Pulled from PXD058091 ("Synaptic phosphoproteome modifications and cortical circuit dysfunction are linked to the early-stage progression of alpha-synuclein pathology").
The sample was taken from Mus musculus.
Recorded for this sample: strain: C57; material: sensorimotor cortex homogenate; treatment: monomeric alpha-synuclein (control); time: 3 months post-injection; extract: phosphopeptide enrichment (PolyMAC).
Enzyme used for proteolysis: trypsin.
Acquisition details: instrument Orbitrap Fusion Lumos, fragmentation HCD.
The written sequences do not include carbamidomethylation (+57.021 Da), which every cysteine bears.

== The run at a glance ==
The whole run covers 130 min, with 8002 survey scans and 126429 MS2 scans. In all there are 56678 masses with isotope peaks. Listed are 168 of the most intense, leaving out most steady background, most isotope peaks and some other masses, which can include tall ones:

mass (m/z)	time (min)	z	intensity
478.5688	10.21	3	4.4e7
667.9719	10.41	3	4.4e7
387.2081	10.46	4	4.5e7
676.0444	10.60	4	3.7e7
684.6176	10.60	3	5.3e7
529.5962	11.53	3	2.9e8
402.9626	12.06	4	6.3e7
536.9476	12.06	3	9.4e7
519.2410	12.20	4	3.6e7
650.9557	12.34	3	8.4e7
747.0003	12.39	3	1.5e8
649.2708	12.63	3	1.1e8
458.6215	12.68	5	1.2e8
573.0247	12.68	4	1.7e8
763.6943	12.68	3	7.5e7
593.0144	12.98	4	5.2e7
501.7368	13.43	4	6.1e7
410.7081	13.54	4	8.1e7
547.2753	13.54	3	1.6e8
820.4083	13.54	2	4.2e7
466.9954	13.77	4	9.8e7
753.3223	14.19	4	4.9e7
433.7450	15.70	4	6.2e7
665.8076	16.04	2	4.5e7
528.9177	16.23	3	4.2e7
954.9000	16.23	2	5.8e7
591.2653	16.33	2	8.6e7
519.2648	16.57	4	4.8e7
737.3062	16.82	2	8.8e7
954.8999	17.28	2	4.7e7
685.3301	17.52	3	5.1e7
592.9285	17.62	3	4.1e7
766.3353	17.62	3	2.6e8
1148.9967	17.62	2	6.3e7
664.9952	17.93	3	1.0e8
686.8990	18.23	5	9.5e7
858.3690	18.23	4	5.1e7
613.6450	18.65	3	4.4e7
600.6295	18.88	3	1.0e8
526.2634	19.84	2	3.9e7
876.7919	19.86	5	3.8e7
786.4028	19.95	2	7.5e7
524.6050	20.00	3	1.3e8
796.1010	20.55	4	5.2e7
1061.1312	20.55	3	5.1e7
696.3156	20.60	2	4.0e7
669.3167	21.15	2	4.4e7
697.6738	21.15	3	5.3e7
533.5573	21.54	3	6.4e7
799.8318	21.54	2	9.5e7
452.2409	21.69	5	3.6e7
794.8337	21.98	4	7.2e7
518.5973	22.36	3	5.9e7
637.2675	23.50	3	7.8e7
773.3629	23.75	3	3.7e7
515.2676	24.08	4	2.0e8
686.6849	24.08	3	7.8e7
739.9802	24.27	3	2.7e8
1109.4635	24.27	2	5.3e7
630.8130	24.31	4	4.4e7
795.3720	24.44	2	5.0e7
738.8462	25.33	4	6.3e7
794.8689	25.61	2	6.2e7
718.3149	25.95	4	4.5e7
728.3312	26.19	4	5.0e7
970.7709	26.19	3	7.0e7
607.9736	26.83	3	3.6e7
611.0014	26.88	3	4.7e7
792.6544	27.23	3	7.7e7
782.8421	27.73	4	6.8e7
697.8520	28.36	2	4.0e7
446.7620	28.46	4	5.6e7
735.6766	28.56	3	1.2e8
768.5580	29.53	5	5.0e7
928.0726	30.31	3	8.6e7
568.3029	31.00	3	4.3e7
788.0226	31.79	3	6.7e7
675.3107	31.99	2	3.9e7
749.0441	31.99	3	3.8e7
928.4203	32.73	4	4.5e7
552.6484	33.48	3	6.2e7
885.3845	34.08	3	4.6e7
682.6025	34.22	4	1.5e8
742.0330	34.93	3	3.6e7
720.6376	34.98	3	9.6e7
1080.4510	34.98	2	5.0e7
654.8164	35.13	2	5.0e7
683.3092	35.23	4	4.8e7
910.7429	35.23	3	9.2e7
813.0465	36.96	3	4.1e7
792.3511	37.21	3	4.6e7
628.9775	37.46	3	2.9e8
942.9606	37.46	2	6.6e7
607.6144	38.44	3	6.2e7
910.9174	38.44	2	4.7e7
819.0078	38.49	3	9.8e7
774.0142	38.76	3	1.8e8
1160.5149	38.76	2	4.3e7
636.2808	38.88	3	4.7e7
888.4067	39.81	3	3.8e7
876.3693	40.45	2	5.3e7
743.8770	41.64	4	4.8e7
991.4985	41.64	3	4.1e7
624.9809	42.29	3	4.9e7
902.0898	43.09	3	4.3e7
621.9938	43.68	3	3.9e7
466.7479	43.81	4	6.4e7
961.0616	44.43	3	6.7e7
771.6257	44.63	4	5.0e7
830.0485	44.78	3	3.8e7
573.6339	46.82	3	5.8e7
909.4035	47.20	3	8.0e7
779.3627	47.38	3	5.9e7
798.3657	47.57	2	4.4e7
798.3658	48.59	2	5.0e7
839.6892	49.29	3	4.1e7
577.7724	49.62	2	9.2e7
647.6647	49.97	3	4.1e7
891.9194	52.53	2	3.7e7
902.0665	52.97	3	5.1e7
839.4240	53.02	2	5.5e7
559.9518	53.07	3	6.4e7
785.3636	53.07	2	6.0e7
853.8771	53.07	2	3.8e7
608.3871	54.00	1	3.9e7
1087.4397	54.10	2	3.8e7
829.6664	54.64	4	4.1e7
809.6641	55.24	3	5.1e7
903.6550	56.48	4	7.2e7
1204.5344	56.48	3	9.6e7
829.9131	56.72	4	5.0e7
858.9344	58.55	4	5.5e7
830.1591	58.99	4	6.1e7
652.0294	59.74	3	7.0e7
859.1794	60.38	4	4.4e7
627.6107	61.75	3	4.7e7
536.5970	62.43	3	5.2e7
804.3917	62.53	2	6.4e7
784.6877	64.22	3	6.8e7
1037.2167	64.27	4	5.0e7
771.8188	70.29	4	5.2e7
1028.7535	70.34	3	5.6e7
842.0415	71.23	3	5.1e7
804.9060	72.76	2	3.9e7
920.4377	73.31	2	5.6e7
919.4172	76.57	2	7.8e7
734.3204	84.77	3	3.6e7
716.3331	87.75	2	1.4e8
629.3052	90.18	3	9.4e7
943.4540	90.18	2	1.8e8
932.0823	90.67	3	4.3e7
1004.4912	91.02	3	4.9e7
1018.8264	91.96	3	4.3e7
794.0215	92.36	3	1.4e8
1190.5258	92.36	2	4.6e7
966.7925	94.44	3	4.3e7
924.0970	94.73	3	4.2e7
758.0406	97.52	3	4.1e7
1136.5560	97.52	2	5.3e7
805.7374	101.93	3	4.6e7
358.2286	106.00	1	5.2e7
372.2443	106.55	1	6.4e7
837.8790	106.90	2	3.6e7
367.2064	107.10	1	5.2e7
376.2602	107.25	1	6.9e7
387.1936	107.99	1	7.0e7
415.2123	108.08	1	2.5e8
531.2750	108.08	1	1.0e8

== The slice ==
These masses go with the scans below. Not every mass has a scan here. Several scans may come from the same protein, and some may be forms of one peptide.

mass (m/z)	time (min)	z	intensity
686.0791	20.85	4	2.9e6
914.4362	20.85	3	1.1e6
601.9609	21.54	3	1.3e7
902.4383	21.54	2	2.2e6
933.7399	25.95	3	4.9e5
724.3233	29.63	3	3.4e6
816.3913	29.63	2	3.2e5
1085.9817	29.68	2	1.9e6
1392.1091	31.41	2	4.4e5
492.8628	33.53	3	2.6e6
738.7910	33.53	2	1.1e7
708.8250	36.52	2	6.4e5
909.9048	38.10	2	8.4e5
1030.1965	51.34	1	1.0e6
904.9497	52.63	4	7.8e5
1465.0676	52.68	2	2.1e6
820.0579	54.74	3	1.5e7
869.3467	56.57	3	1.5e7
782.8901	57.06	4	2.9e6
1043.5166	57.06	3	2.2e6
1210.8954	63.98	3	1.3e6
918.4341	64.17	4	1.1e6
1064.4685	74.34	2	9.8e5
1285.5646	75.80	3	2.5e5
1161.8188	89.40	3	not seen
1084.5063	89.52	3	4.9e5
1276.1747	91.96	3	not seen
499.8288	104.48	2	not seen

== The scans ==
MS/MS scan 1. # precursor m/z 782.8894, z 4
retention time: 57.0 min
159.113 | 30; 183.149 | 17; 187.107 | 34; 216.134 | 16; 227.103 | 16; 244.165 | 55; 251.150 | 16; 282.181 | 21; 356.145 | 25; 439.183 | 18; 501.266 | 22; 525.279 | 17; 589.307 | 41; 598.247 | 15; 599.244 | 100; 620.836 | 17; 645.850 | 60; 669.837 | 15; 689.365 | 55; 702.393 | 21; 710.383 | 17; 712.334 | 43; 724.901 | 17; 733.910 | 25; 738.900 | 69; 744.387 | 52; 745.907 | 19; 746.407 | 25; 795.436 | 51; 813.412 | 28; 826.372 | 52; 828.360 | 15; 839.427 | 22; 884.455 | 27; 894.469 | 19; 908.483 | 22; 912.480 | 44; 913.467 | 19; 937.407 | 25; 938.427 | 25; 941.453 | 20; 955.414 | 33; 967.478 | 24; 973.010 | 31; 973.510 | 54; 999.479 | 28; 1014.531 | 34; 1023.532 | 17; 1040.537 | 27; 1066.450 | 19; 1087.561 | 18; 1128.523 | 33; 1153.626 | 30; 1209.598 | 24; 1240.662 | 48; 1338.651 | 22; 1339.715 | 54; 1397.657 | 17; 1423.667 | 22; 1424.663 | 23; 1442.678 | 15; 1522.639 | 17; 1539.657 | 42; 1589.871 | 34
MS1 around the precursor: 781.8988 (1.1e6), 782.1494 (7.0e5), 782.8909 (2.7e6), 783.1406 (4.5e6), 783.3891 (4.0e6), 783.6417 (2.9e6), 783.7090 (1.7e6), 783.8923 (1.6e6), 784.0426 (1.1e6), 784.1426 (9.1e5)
Sequences that fit: {"VSIQSRPGSSQLVHIPEETQENISTS[Phospho]PK": 0.85, "VSIQSRPGSSQLVHIPEETQENIS[Phospho]TSPK": 0.05}
The doubt is over which residue is modified.
From: Phospholipid phosphatase-related protein type 4 (Plppr4, Q7TME0)
Interpreted peaks under the best match:
159.113: a2
187.107: b2
227.103: internal-PE
244.165: y2
251.150: internal-HI
282.181: b3-18
356.145: internal-PEE
501.266: y5-98
599.244: y5
620.836: b12^2+
712.334: y6
738.900: b14^2+
795.436: b15^2+
826.372: y7
894.469: b9-18
908.483: b17^2+
912.480: b9
937.407: y8-18
955.414: y8
973.010: b18^2+
973.510: b18^2+ M+1
1014.531: b19-18^2+
1023.532: b19^2+
1066.450: y9-17
1087.561: b20^2+
1240.662: b12
1522.639: y13-17
1539.657: y13
1589.871: b15

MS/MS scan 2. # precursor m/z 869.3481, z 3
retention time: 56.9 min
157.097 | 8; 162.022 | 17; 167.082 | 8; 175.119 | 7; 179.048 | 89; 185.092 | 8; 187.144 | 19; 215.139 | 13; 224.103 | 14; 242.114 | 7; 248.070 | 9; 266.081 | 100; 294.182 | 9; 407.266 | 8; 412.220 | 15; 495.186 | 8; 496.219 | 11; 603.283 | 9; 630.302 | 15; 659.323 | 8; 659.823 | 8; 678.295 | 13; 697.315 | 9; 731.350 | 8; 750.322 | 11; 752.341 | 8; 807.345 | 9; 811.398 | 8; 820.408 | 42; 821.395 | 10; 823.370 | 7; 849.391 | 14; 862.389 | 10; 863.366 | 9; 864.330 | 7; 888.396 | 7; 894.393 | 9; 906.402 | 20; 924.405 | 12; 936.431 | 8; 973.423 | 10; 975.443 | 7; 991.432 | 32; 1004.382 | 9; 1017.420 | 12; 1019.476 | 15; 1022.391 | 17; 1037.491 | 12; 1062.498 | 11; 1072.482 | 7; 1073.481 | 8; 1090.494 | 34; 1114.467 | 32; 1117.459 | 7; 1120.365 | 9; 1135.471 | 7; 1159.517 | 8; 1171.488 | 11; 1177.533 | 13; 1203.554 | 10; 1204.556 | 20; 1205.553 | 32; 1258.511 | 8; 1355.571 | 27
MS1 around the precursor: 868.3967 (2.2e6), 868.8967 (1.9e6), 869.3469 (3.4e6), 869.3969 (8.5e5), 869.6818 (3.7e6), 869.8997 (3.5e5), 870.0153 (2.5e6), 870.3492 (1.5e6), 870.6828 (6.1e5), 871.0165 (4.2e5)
Sequences that fit: {"TLS[Phospho]QSS[Phospho]ESGTLPSGPPGHTMEVSC": 0.20, "TLS[Phospho]QSSES[Phospho]GTLPSGPPGHTMEVSC": 0.15, "TLS[Phospho]QS[Phospho]SESGTLPSGPPGHTMEVSC": 0.15, "TLSQS[Phospho]SES[Phospho]GTLPSGPPGHTMEVSC": 0.10, "another sequence or form": 0.40}
The doubt is over which residue is modified.
From: Protein NDRG2 (Ndrg2, Q9QYG0), if the peptide is right
Interpreted peaks under the best match:
179.048: y1
187.144: a2
215.139: b2
224.103: internal-PSG-18
242.114: internal-PSG
248.070: y2-18
266.081: y2
412.220: b4-98
678.295: y13^2+
1017.420: y9
1114.467: y10
1120.365: b10-18
1171.488: y11
1258.511: y12
1355.571: y13

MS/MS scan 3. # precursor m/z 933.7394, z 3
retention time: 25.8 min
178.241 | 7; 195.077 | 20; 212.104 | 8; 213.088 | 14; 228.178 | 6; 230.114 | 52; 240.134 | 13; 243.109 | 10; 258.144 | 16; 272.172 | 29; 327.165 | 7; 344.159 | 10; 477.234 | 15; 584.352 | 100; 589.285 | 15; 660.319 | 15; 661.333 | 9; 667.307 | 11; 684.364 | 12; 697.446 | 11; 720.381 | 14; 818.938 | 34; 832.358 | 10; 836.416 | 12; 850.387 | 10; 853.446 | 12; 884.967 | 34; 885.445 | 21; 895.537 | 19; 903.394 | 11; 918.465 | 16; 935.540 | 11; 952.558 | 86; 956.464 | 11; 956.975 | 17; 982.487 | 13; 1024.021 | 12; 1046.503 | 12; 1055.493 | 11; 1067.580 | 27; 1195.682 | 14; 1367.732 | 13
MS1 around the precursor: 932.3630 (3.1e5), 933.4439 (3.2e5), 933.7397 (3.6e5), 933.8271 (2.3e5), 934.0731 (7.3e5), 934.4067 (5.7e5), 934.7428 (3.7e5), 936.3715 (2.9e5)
Sequences that fit: {"TQNSCM[Oxidation]EES[Phospho]PTAGDKDGPTLPSKPR": 0.99}
From: a variant or close relative of Sodium/potassium/calcium exchanger 2 (Slc24a2, Q8BUN9)
Interpreted peaks:
212.104: b2-18
213.088: b2-17
230.114: b2
243.109: internal-QN
272.172: y2
327.165: internal-PTAG
344.159: b3
584.352: y5
684.364: y13^2+
818.938: y16^2+
853.446: y17-98^2+
895.537: y8
935.540: y9-17
952.558: y9
982.487: y19-98^2+
1067.580: y10
1195.682: y11
1367.732: y13

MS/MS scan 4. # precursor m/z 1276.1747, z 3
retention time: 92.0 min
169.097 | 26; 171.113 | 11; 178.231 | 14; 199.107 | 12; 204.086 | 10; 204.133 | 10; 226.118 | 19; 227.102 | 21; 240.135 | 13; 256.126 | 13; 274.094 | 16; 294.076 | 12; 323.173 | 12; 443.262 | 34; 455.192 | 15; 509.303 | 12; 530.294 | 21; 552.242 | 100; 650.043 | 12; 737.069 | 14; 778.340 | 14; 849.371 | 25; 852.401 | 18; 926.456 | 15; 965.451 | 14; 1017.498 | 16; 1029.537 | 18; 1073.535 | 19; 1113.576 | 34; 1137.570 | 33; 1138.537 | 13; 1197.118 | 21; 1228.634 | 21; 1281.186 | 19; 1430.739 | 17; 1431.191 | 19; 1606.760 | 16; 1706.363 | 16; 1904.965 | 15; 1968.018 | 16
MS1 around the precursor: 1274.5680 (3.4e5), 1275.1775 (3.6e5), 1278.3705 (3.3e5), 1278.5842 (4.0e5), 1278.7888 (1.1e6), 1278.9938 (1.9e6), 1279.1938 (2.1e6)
Sequences that fit: no confident match

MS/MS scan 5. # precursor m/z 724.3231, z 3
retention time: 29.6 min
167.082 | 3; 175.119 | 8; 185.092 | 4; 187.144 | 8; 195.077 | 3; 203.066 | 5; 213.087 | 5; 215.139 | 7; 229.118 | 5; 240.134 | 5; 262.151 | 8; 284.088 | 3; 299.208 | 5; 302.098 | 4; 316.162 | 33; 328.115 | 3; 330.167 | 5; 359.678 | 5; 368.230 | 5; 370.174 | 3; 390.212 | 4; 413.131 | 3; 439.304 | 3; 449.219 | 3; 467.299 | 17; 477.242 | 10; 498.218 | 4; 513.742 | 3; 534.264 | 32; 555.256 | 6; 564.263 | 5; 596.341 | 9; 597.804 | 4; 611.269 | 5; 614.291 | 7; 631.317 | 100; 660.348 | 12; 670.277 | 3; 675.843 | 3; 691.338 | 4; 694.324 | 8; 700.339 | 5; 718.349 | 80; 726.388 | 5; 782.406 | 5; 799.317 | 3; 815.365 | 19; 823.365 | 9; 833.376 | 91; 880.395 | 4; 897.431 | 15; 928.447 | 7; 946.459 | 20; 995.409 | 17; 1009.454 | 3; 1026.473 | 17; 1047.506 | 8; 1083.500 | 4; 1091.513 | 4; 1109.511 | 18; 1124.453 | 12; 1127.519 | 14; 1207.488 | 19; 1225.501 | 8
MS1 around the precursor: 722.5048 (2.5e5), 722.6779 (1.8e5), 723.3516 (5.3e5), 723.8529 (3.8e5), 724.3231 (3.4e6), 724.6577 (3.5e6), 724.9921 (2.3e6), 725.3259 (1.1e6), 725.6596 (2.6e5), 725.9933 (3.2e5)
Sequences that fit: {"KVAS[Phospho]VEEGDETLDSPGSQSR": 0.99}
From: 1-phosphatidylinositol 4,5-bisphosphate phosphodiesterase eta-2 (Plch2, A2AP18)
Interpreted peaks:
167.082: internal-SP-18
175.119: y1
185.092: internal-SP
187.144: internal-TL-28
203.066: internal-DS
215.139: internal-TL
229.118: internal-VE
262.151: y2
284.088: internal-EGD-18
299.208: b3
302.098: internal-EGD
316.162: y6^2+
330.167: internal-TLD
359.678: y7^2+
368.230: b4-98
370.174: internal-PGSQ
390.212: y3
449.219: b9-98^2+
467.299: b5-98
477.242: y4
513.742: b10-98^2+
534.264: y5
564.263: b11-98^2+
596.341: b6-98
614.291: y6-17
631.317: y6
694.324: b6
700.339: y7-18
718.349: y7
782.406: b8-98
815.365: y8-18
823.365: b7
833.376: y8
897.431: b9-98
928.447: y9-18
946.459: y9
995.409: b9
1026.473: b10-98
1047.506: y10
1124.453: b10
1127.519: b11-98
1207.488: b11-18
1225.501: b11

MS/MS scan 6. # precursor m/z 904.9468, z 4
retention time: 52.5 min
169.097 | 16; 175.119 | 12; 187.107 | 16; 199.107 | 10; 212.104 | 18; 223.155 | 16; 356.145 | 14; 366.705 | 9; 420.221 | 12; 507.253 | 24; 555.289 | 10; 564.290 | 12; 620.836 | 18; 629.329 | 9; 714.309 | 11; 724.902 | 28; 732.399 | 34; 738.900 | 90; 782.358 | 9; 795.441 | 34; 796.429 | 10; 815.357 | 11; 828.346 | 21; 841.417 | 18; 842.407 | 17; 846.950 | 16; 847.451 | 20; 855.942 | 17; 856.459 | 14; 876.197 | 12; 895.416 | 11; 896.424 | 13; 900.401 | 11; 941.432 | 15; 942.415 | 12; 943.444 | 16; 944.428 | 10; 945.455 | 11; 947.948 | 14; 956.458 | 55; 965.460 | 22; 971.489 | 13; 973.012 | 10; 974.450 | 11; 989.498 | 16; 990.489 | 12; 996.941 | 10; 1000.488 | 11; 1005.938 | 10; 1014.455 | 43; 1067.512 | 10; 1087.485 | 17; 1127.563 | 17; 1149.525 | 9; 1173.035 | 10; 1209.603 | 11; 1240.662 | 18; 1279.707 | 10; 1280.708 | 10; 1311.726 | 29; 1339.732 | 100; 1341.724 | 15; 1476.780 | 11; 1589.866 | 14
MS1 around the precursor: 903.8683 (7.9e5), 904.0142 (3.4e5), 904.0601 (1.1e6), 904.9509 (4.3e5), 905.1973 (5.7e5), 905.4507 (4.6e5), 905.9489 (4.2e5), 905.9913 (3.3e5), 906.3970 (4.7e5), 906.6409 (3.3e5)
Against scan 1, the neutral mass is about 488.23 Da heavier. The peaks in common include that scan's b2, b12, b12^2+, b14^2+, b15, b15^2+ and b18^2+. Shifted by that mass: scan 1's y2 to 732.399 (y7 here), y5 to 1087.485 (y10 here).
Sequences that fit: {"VSIQSRPGSSQLVHIPEETQENISTS[Phospho]PKSSSAR": 0.80, "VSIQSRPGSSQLVHIPEETQENIS[Phospho]TSPKSSSAR": 0.05, "VSIQSRPGSSQLVHIPEETQENIST[Phospho]SPKSSSAR": 0.05}
The doubt is over which residue is modified.
From: Phospholipid phosphatase-related protein type 4 (Plppr4, Q7TME0)
Interpreted peaks under the best match:
169.097: b2-18
175.119: y1
187.107: b2
356.145: internal-PEE
366.705: y7^2+
420.221: y4
507.253: y5
555.289: b11-18^2+
564.290: b11^2+
620.836: b12^2+
732.399: y7
738.900: b14^2+
795.441: b15^2+
965.460: y18-98^2+
973.012: b18^2+
989.498: y10-98
1005.938: y18-17^2+
1014.455: y18^2+
1087.485: y10
1240.662: b12
1339.732: b13
1476.780: b14
1589.866: b15

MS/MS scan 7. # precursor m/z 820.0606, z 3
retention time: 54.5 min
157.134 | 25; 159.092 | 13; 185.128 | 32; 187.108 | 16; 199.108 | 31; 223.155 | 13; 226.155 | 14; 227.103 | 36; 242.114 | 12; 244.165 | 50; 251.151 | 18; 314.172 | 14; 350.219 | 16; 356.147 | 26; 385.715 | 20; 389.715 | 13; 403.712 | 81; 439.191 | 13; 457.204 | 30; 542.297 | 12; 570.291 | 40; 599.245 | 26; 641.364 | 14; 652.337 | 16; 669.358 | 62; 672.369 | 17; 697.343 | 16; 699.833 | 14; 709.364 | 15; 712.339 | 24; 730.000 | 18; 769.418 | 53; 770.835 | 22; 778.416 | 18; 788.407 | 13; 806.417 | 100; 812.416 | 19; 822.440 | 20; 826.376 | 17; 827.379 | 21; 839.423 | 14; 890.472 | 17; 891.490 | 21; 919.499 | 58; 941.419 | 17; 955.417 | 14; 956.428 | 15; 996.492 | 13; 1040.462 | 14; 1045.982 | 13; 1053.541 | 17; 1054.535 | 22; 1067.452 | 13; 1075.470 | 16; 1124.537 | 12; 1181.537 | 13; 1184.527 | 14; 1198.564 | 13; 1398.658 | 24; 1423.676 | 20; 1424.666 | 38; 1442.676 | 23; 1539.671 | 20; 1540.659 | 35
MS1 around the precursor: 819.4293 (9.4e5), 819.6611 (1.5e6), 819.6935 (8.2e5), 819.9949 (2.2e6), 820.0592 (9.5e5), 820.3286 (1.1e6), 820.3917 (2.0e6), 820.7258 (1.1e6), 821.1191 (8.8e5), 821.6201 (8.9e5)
Against scan 1, this peptide measures about 670.37 Da lighter. The peaks in common include scan 1's y2, y5, y6, y7, y8 and y13. Shifted by that mass, divided by the ion's charge: that scan's b9 to 242.114 (b3 here), b12 to 570.291 (b6 here), b14^2+ to 403.712 (b8^2+ here), b15 to 919.499 (b9 here).
Sequences that fit: {"PGSSQLVHIPEETQENISTS[Phospho]PK": 0.70, "PGSSQLVHIPEETQENIS[Phospho]TSPK": 0.20, "PGSSQLVHIPEETQENIST[Phospho]SPK": 0.05}
The doubt is over which residue is modified.
From: Phospholipid phosphatase-related protein type 4 (Plppr4, Q7TME0)
Interpreted peaks under the best match:
226.155: y2-18
242.114: b3
244.165: y2
350.219: internal-LVH
356.147: internal-PEE
403.712: b8^2+
439.191: b5-18
457.204: b5
542.297: a6
570.291: b6
599.245: y5
641.364: a7
652.337: b7-17
669.358: b7
712.339: y6
788.407: b8-18
806.417: b8
826.376: y7
919.499: b9
955.417: y8
956.428: y8 M+1
1184.527: y10
1539.671: y13

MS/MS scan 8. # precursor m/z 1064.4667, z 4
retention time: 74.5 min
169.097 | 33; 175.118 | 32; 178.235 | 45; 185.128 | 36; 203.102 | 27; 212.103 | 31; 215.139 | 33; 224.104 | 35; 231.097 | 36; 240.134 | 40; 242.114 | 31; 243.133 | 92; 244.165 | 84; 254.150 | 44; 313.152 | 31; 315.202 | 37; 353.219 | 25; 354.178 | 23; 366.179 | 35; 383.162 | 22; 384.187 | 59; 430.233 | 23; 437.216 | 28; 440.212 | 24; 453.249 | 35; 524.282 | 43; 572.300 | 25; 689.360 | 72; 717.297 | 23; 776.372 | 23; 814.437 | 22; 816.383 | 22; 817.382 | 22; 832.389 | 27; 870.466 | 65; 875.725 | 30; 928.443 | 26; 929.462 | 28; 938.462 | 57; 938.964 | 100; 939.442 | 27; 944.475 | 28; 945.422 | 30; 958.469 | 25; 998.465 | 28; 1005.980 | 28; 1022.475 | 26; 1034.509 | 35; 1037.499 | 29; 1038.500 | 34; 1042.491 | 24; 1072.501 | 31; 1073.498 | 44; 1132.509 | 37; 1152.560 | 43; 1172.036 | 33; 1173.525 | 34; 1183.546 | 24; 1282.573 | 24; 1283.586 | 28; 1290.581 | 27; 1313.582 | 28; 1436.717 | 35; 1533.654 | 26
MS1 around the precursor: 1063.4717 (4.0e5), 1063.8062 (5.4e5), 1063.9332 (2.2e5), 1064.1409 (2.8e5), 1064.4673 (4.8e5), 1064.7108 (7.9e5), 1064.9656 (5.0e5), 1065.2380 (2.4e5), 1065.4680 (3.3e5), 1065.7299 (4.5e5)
Sequences that fit: {"IELPNSTSTEVEMT[Phospho]PS[Phospho]SEASEPVQN[Deamidated]GNLSHNIEAADAPK": 0.85, "another sequence or form": 0.15}
From: Sodium/potassium/calcium exchanger 2 (Slc24a2, Q8BUN9)
Interpreted peaks:
215.139: a2
243.133: b2
244.165: y2
315.202: y3
430.233: y4
440.212: internal-PVQN[Deamidated]
572.300: y6
776.372: y15^2+
814.437: y8
929.462: y18-18^2+
938.462: y18^2+
938.964: y18^2+ M+1
1037.499: y20-18^2+
1072.501: b10
1073.498: y21-17^2+
1152.560: y11
1283.586: b12-17
1313.582: y25-17^2+
1436.717: y14

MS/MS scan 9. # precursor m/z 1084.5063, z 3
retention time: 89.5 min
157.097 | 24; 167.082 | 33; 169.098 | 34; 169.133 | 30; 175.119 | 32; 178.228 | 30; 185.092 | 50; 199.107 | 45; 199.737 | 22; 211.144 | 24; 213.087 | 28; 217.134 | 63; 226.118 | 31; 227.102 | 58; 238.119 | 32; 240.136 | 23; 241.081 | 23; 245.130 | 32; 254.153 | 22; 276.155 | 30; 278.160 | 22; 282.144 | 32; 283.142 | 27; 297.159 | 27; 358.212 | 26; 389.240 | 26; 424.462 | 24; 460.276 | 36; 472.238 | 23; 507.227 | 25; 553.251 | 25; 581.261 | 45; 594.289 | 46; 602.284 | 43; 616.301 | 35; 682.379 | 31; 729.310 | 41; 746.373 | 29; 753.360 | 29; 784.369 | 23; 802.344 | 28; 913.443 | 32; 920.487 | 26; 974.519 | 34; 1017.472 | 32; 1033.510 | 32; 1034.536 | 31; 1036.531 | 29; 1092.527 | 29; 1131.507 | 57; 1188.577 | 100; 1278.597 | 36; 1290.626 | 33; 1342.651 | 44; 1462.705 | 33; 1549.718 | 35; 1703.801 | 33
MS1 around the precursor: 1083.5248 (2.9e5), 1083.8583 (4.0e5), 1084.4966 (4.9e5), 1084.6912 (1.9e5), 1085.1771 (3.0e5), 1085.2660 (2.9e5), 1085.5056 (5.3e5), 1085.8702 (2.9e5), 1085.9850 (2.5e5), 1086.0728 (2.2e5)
Sequences that fit: {"KLES[Phospho]PPPSTNPFLEDETTPEMEELALEK": 0.50, "KLESPPPS[Phospho]TNPFLEDETTPEMEELALEK": 0.05, "another sequence or form": 0.45}
The doubt is over which residue is modified.
From: Vacuolar protein sorting-associated protein 53 homolog (Vps53, Q8CCB4), if the peptide is right
Interpreted peaks under the best match:
276.155: y2
389.240: y3
460.276: y4
1017.472: b9
1131.507: b10
1188.577: y10

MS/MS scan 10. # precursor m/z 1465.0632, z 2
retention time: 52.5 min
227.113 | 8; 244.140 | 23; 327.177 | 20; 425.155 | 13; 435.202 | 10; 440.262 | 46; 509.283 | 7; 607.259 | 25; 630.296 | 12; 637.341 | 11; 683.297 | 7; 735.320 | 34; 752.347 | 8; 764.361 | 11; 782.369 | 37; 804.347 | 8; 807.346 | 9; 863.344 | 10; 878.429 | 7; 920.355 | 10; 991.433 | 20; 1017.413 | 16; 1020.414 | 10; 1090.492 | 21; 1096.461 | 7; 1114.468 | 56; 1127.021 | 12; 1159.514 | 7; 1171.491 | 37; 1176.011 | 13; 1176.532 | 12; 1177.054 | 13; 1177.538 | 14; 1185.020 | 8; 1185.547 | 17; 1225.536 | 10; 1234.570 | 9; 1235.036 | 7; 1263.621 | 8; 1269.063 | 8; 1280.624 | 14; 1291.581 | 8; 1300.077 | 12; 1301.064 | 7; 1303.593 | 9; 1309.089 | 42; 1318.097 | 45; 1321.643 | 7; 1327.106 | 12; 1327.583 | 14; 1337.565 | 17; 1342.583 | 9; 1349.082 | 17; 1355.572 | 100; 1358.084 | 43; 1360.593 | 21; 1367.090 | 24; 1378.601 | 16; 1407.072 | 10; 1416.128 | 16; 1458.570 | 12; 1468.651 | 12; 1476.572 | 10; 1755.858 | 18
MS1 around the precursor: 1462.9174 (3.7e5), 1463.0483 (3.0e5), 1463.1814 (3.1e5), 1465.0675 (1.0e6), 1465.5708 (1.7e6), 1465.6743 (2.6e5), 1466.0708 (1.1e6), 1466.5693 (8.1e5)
Sequences that fit: {"S[Phospho]RTLS[Phospho]QSSESGT[Phospho]LPSGPPGHTMEVSC": 0.35, "SRT[Phospho]LS[Phospho]QSSESGT[Phospho]LPSGPPGHTMEVSC": 0.10, "S[Phospho]RTLS[Phospho]QSSES[Phospho]GTLPSGPPGHTMEVSC": 0.10, "S[Phospho]RTLS[Phospho]QSS[Phospho]ESGTLPSGPPGHTMEVSC": 0.05, "another sequence or form": 0.40}
The doubt is over which residue is modified.
From: Protein NDRG2 (Ndrg2, Q9QYG0), if the peptide is right
Interpreted peaks under the best match:
327.177: b3-98
425.155: b3
440.262: b4-98
607.259: b5-98
735.320: b6-98
863.344: y7
920.355: y8
1017.413: y9
1096.461: y10-18
1114.468: y10
1171.491: y11
1337.565: y13-18
1355.572: y13
1468.651: y14
1476.572: b13-98

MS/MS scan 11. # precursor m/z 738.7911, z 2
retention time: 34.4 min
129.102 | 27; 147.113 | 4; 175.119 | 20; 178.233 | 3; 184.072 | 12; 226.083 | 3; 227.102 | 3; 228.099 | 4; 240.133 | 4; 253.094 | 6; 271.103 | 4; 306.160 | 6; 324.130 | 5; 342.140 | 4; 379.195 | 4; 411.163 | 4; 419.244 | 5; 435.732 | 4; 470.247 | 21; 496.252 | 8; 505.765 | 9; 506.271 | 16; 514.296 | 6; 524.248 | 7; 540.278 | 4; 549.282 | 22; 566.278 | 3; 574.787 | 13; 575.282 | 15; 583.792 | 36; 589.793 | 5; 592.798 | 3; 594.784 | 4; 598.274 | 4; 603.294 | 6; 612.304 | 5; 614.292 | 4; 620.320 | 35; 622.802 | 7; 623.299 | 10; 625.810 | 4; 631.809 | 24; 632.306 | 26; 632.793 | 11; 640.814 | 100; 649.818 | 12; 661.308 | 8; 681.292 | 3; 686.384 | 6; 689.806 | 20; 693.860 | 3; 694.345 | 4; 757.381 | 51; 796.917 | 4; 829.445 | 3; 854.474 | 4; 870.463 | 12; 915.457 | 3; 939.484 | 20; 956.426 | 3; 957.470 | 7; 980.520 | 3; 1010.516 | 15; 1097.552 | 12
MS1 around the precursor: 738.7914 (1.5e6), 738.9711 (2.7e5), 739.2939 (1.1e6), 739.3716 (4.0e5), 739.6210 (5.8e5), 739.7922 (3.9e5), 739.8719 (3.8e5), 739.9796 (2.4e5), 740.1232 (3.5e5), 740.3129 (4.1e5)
Sequences that fit: {"GGS[Phospho]SAS[Phospho]LHNSLMR": 0.99}
From: Sodium/potassium/calcium exchanger 2 (Slc24a2, Q8BUN9)
Interpreted peaks:
175.119: y1
184.072: b3-98
271.103: b4-98
306.160: y2
342.140: b5-98
379.195: y6^2+
419.244: y3
435.732: y7^2+
470.247: y8-98^2+
505.765: y9-98^2+
506.271: y4
549.282: y10-98^2+
598.274: y10^2+
603.294: y5-17
620.320: y5
689.806: parent-98^2+
757.381: y6
870.463: y7
939.484: y8-98
1010.516: y9-98
1097.552: y10-98

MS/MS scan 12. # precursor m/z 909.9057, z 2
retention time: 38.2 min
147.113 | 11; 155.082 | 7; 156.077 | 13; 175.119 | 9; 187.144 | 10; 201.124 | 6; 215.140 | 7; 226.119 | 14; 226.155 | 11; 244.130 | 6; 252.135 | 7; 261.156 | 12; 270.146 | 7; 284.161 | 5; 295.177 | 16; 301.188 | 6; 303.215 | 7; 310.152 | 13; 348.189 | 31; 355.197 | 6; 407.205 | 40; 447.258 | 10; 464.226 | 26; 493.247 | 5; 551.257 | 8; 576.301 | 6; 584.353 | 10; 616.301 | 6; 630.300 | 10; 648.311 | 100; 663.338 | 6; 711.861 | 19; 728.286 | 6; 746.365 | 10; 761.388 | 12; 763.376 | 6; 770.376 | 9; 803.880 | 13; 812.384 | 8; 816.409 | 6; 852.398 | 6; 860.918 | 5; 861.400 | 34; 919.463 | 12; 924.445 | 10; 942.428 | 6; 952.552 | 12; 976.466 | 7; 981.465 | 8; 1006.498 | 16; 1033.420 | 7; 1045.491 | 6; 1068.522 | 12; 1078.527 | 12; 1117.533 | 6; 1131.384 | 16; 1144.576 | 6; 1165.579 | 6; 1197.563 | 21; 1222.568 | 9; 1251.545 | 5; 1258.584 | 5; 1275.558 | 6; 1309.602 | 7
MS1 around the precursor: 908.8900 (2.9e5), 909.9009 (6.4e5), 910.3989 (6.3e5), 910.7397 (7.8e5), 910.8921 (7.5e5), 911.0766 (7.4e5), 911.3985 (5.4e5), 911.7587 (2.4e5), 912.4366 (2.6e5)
Sequences that fit: {"TLS[Phospho]QSSESGTLPSGPPGH": 0.90}
From: Protein NDRG2 (Ndrg2, Q9QYG0)
Interpreted peaks:
156.077: y1
187.144: a2
215.140: b2
252.135: internal-GPP
284.161: b3-98
310.152: y3
355.197: internal-LPSG
407.205: y4
464.226: y5
551.257: y6
630.300: y7-18
648.311: y7
761.388: y8
860.918: parent-98^2+
919.463: y10
1006.498: y11
1117.533: y12-18
1222.568: y13
1309.602: y14

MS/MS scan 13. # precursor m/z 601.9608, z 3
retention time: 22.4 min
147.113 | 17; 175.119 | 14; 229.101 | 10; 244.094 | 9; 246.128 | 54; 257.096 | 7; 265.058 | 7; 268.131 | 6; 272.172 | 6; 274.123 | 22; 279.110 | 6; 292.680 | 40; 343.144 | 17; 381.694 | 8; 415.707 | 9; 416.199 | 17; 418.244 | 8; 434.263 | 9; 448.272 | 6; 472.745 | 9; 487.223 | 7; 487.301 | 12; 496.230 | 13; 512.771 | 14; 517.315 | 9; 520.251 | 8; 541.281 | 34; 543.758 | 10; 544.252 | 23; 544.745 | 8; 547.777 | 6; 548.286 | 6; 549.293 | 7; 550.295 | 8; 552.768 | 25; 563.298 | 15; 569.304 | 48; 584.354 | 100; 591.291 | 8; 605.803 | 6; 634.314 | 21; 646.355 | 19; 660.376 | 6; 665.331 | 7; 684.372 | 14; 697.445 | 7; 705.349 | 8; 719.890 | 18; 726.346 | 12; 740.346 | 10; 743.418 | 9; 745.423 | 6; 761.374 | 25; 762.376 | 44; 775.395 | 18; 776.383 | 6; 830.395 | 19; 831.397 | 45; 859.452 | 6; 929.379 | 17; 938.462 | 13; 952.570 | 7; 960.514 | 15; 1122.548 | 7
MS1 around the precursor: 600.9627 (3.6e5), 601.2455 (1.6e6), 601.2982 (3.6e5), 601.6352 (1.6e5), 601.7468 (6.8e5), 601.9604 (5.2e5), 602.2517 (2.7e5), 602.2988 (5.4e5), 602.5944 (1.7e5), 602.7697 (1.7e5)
Compared with scan 3, this peptide measures about 995.34 Da lighter. The peaks in common include scan 3's y2, y5, y9 and y13^2+.
Sequences that fit: {"S[Phospho]PTAGDKDGPTLPSKPR": 0.95}
From: Sodium/potassium/calcium exchanger 2 (Slc24a2, Q8BUN9)
Interpreted peaks:
175.119: y1
244.094: internal-AGD
265.058: b2
268.131: b3-98
272.172: y2
292.680: y5^2+
448.272: y8^2+
487.301: y4
569.304: parent-98^3+
584.354: y5
684.372: y13^2+
697.445: y6
719.890: y14^2+
952.570: y9
1122.548: b12-98

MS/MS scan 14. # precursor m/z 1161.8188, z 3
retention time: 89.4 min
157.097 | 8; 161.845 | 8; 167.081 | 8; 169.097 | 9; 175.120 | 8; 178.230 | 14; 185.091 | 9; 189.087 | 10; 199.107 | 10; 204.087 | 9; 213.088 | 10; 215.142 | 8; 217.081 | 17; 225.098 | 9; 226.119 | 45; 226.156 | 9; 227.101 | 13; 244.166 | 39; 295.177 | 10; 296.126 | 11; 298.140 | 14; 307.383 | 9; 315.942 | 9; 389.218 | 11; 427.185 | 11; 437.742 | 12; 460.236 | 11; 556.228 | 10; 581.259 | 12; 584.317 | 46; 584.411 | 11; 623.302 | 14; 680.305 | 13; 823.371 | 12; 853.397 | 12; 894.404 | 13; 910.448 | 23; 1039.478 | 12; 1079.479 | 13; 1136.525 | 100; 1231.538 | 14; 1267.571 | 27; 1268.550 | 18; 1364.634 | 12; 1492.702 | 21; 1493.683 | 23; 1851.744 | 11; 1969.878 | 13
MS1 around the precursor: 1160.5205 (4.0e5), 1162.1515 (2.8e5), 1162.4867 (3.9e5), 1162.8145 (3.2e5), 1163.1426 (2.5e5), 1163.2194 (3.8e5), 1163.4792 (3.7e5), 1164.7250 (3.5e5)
Sequences that fit: {"SEGFELYNNSAQNGSPES[Phospho]PQMPWTEYSEPK": 0.80, "SEGFELYNNSAQNGS[Phospho]PESPQMPWTEYSEPK": 0.05, "another sequence or form": 0.15}
The doubt is over which residue is modified.
From: Afadin (Afdn, Q9QZQ1)
Interpreted peaks under the best match:
189.087: a2
217.081: b2
226.156: y2-18
244.166: y2
460.236: y4
623.302: y5
853.397: y7
894.404: y15-98^2+
1039.478: y8
1136.525: y9
1267.571: y10
1492.702: y12

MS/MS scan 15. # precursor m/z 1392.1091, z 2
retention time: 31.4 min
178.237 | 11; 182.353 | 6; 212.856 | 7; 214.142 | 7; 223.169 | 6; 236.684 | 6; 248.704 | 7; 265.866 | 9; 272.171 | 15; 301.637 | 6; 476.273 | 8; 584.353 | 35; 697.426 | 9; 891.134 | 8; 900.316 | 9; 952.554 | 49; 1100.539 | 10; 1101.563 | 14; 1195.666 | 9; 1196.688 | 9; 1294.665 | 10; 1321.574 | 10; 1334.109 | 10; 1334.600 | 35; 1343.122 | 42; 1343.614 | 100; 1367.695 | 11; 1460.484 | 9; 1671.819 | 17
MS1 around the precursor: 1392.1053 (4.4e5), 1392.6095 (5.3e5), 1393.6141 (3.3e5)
Sequences that fit: {"TQNSCMEES[Phospho]PTAGDKDGPTLPSKPR": 0.25, "TQNS[Phospho]CMEESPTAGDKDGPTLPSKPR": 0.10, "T[Phospho]QNSCMEESPTAGDKDGPTLPSKPR": 0.10, "TQNSCMEESPT[Phospho]AGDKDGPTLPSKPR": 0.10, "another sequence or form": 0.45}
The doubt is over which residue is modified.
From: a variant or close relative of Sodium/potassium/calcium exchanger 2 (Slc24a2, Q8BUN9), if the peptide is right
Interpreted peaks under the best match:
272.171: y2
584.353: y5
697.426: y6
952.554: y9
1195.666: y11
1343.122: parent-98^2+
1343.614: parent-98^2+ M+1

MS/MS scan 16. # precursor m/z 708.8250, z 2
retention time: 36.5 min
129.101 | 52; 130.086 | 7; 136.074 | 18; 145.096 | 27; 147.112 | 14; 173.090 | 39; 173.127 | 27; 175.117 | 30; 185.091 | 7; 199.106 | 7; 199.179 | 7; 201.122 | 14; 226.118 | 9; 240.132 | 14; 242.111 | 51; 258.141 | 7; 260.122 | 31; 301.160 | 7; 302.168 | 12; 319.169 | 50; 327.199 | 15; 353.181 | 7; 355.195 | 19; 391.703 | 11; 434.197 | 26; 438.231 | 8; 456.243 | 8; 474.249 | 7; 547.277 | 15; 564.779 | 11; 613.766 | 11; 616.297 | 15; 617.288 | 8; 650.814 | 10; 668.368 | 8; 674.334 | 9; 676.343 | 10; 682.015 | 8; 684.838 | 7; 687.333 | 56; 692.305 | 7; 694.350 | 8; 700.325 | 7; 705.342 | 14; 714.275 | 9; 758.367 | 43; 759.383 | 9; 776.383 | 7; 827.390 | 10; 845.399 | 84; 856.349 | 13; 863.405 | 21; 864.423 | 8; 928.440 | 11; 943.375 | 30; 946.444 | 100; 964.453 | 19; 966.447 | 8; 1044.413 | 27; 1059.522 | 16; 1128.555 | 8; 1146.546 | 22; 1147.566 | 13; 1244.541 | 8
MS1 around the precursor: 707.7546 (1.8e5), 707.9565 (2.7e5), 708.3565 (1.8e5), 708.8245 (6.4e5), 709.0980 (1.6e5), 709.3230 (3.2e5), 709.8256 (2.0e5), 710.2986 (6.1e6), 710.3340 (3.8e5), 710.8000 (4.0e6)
Sequences that fit: {"TASLTSAAS[Phospho]IDGSR": 0.99}
From: Protein NDRG2 (Ndrg2, Q9QYG0)
Interpreted peaks:
145.096: a2
173.090: b2
173.127: internal-SL-28
175.117: y1
201.122: internal-SL
242.111: b3-18
260.122: b3
301.160: y3-18
302.168: internal-SLT
319.169: y3
355.195: b4-18
434.197: y4
456.243: b5-18
474.249: b5
547.277: y5
613.766: y12-18^2+
616.297: y6-98
687.333: y7-98
714.275: y6
758.367: y8-98
845.399: y9-98
856.349: y8
943.375: y9
946.444: y10-98
1244.541: y12

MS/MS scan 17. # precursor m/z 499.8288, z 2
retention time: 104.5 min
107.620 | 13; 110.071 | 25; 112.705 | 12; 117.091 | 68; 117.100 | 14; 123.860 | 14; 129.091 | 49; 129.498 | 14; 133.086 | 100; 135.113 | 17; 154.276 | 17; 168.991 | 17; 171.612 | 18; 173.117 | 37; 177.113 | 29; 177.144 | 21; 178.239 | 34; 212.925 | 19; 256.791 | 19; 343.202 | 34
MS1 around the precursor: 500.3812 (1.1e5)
Sequences that fit: {"TLQKRKPK": 0.60, "another sequence or form": 0.40}
From: Protein lin-28 homolog B (Lin28b, Q45KJ6), if the peptide is right
Interpreted peaks:
343.202: b3

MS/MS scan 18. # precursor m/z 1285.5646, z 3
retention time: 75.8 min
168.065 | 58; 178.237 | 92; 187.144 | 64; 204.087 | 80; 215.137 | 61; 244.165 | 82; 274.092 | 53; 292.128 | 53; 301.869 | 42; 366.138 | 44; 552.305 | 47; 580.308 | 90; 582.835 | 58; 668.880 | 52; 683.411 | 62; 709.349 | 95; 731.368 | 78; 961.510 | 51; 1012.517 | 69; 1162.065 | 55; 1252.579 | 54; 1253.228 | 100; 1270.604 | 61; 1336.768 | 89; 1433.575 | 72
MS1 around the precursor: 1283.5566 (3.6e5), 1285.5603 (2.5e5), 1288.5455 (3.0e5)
Sequences that fit: {"TLLDHEYDDDSEYNVDSYNMPVKDVDKELS[Phospho]PK via the M+1 peak": 0.90}
From: Clavesin-2 (Clvs2, Q8BG92)
Interpreted peaks:
187.144: a2
215.137: b2
244.165: y2
580.308: b5
668.880: y12-98^2+
683.411: y6-98
709.349: b6
1162.065: y20-98^2+
1433.575: b12

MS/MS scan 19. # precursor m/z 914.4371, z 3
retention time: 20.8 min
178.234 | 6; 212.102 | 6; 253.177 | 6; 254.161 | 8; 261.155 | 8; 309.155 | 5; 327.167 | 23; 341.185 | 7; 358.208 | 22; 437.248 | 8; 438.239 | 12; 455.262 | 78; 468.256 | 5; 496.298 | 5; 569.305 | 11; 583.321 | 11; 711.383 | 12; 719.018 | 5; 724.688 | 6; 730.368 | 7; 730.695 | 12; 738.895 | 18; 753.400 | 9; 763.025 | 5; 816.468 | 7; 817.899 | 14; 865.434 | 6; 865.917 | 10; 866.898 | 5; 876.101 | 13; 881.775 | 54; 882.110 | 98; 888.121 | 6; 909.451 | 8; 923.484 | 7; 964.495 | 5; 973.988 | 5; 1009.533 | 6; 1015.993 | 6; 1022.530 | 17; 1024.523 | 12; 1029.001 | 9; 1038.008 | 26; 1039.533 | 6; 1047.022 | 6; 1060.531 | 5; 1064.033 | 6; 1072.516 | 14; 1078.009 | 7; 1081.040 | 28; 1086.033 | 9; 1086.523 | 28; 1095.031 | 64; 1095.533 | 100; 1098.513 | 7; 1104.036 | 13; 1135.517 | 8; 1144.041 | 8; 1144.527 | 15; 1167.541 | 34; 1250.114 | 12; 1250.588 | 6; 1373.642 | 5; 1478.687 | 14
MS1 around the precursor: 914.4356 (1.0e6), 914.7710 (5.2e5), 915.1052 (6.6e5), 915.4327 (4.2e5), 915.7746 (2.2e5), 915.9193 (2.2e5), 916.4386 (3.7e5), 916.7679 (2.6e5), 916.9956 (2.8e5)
Sequences that fit: {"RPNKQEESES[Phospho]PVDRPLTENPPNK": 0.95}
From: SRSF protein kinase 1 (Srpk1, O70551)
Interpreted peaks:
212.102: internal-PN
254.161: b2
261.155: y2
309.155: internal-NPP
341.185: y3-17
358.208: y3
437.248: y4-18
438.239: y4-17
455.262: y4
468.256: internal-PNKQ
496.298: b4
569.305: y5
583.321: y10^2+
738.895: y13^2+
753.400: b6
817.899: b14-98^2+
866.898: b14^2+
881.775: parent-98^3+
882.110: parent-98^3+ M+1
1009.533: y9
1038.008: b18-98^2+
1078.009: b18-18^2+
1095.031: b19-98^2+
1095.533: b19-98^2+ M+1
1098.513: b9
1135.517: b19-17^2+
1167.541: b10-98
1478.687: b13-98

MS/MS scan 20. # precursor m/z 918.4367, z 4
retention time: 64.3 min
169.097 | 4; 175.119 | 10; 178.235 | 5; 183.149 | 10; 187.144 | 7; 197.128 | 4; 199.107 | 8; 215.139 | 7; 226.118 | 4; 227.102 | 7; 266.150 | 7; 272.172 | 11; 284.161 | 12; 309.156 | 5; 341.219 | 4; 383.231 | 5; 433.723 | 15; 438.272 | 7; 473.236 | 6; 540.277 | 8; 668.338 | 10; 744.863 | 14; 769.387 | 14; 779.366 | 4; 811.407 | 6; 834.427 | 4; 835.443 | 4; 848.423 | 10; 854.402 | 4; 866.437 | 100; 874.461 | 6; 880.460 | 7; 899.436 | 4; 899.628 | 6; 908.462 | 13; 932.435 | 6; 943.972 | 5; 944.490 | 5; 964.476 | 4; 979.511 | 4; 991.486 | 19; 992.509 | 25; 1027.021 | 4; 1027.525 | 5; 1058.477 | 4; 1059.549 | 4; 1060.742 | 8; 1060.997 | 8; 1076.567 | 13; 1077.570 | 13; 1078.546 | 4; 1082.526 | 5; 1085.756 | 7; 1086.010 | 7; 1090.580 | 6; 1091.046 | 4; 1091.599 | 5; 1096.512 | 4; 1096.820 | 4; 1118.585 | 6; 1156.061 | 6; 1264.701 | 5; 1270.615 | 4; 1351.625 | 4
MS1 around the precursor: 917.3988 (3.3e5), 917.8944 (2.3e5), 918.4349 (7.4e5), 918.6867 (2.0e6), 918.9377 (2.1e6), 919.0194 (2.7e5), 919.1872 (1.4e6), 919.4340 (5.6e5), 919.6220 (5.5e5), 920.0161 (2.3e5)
Sequences that fit: {"ITSVSTGNLCTEEQS[Phospho]PPPRPEAYPIPTQTYTR": 0.90}
From: Afadin (Afdn, Q9QZQ1)
Interpreted peaks:
175.119: y1
187.144: a2
197.128: b2-18
199.107: internal-PT
215.139: b2
227.102: internal-PE
284.161: b3-18
383.231: b4-18
433.723: y7^2+
540.277: y4
668.338: y5
769.387: y6
848.423: y7-18
866.437: y7
979.511: y8
992.509: y17^2+
1027.021: y18-98^2+
1027.525: y18-98^2+ M+1
1059.549: y9-17
1076.567: y9
1077.570: y9 M+1
1091.046: y19-98^2+
1270.615: y22-98^2+

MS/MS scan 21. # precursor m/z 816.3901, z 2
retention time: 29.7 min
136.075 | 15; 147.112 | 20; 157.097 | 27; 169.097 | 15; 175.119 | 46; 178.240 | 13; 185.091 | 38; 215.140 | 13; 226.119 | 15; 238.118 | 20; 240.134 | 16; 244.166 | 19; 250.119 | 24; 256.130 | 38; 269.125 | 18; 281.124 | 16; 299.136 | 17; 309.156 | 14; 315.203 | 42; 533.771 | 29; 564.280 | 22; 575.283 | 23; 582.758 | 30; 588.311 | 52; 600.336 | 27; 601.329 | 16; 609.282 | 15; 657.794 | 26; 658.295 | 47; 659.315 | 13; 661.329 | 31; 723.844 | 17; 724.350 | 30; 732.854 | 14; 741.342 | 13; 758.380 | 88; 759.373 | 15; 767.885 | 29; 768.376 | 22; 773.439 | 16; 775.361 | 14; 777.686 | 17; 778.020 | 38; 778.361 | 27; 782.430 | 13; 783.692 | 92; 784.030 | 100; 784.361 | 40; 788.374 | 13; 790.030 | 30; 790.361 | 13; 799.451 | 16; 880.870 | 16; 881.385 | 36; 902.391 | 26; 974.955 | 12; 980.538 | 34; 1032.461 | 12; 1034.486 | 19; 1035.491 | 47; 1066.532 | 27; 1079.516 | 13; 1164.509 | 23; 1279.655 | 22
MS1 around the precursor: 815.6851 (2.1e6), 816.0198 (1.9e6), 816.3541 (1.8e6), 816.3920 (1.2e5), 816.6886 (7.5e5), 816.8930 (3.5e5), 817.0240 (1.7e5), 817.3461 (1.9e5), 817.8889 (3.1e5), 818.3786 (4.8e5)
Sequences that fit: {"SPAPSNPTLS[Phospho]PSTPAK": 0.75, "SPAPS[Phospho]NPTLSPSTPAK": 0.10, "SPAPSNPT[Phospho]LSPSTPAK": 0.05}
The doubt is over which residue is modified.
From: Myb-binding protein 1A (Mybbp1a, Q7TPV4)
Interpreted peaks under the best match:
147.112: y1
157.097: a2
185.091: b2
238.118: b3-18
256.130: b3
315.203: y3
600.336: y6
724.350: y14^2+
782.430: y8-98
980.538: y10-98

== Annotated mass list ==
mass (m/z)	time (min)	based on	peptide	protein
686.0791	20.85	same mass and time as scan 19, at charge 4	RPNKQEESES[Phospho]PVDRPLTENPPNK	Srpk1
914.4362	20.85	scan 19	RPNKQEESES[Phospho]PVDRPLTENPPNK	Srpk1
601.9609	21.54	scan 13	S[Phospho]PTAGDKDGPTLPSKPR	Slc24a2
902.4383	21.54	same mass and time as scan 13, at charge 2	S[Phospho]PTAGDKDGPTLPSKPR	Slc24a2
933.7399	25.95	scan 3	TQNSCM[Oxidation]EES[Phospho]PTAGDKDGPTLPSKPR	a variant or close relative of Slc24a2
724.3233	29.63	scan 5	KVAS[Phospho]VEEGDETLDSPGSQSR	Plch2
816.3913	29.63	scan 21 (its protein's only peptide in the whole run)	SPAPSNPTLS[Phospho]PSTPAK (site uncertain)	Mybbp1a (rests on one peptide)
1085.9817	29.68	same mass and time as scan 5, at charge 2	KVAS[Phospho]VEEGDETLDSPGSQSR	Plch2
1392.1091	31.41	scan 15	TQNSCMEES[Phospho]PTAGDKDGPTLPSKPR (only a guess)	a variant or close relative of Slc24a2, if the peptide is right
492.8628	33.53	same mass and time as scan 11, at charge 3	GGS[Phospho]SAS[Phospho]LHNSLMR	Slc24a2
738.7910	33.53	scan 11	GGS[Phospho]SAS[Phospho]LHNSLMR	Slc24a2
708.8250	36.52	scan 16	TASLTSAAS[Phospho]IDGSR	Ndrg2
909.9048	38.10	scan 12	TLS[Phospho]QSSESGTLPSGPPGH	Ndrg2
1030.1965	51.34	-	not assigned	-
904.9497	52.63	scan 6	VSIQSRPGSSQLVHIPEETQENISTS[Phospho]PKSSSAR (site uncertain)	Plppr4
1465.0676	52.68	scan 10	S[Phospho]RTLS[Phospho]QSSESGT[Phospho]LPSGPPGHTMEVSC (only a guess)	Ndrg2, if the peptide is right
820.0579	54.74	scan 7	PGSSQLVHIPEETQENISTS[Phospho]PK (site uncertain)	Plppr4
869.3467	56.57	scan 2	TLS[Phospho]QSS[Phospho]ESGTLPSGPPGHTMEVSC (only a guess)	Ndrg2, if the peptide is right
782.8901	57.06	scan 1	VSIQSRPGSSQLVHIPEETQENISTS[Phospho]PK (site uncertain)	Plppr4
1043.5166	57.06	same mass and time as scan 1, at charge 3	VSIQSRPGSSQLVHIPEETQENISTS[Phospho]PK (site uncertain)	Plppr4
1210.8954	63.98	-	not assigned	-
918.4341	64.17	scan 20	ITSVSTGNLCTEEQS[Phospho]PPPRPEAYPIPTQTYTR	Afdn
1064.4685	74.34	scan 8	IELPNSTSTEVEMT[Phospho]PS[Phospho]SEASEPVQN[Deamidated]GNLSHNIEAADAPK	Slc24a2
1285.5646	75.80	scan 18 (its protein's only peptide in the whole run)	TLLDHEYDDDSEYNVDSYNMPVKDVDKELS[Phospho]PK via the M+1 peak	Clvs2 (rests on one peptide)
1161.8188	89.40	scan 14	SEGFELYNNSAQNGSPES[Phospho]PQMPWTEYSEPK (site uncertain)	Afdn
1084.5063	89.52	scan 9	KLES[Phospho]PPPSTNPFLEDETTPEMEELALEK (uncertain)	Vps53, if the peptide is right
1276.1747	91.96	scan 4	not assigned	-
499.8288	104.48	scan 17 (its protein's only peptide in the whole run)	TLQKRKPK (uncertain)	Lin28b, if the peptide is right (rests on one peptide)

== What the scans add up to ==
- Scans 1, 6 and 7: 3 peptides of Phospholipid phosphatase-related protein type 4 (Plppr4, Q7TME0). These scans cover residues 524-556 of its 766 residues.
- Scans 3, 8, 11 and 13: 4 peptides of Sodium/potassium/calcium exchanger 2 (Slc24a2, Q8BUN9) or of its close relatives. Scan 15 may belong here too.
- Scans 12 and 16: 2 peptides of Protein NDRG2 (Ndrg2, Q9QYG0). These scans cover residues 330-343 and 348-365 of its 371 residues. Scans 2 and 10 may belong here too.
- Scans 14 and 20: 2 peptides of Afadin (Afdn, Q9QZQ1). These scans cover residues 1126-1155 and 1197-1228 of its 1820 residues.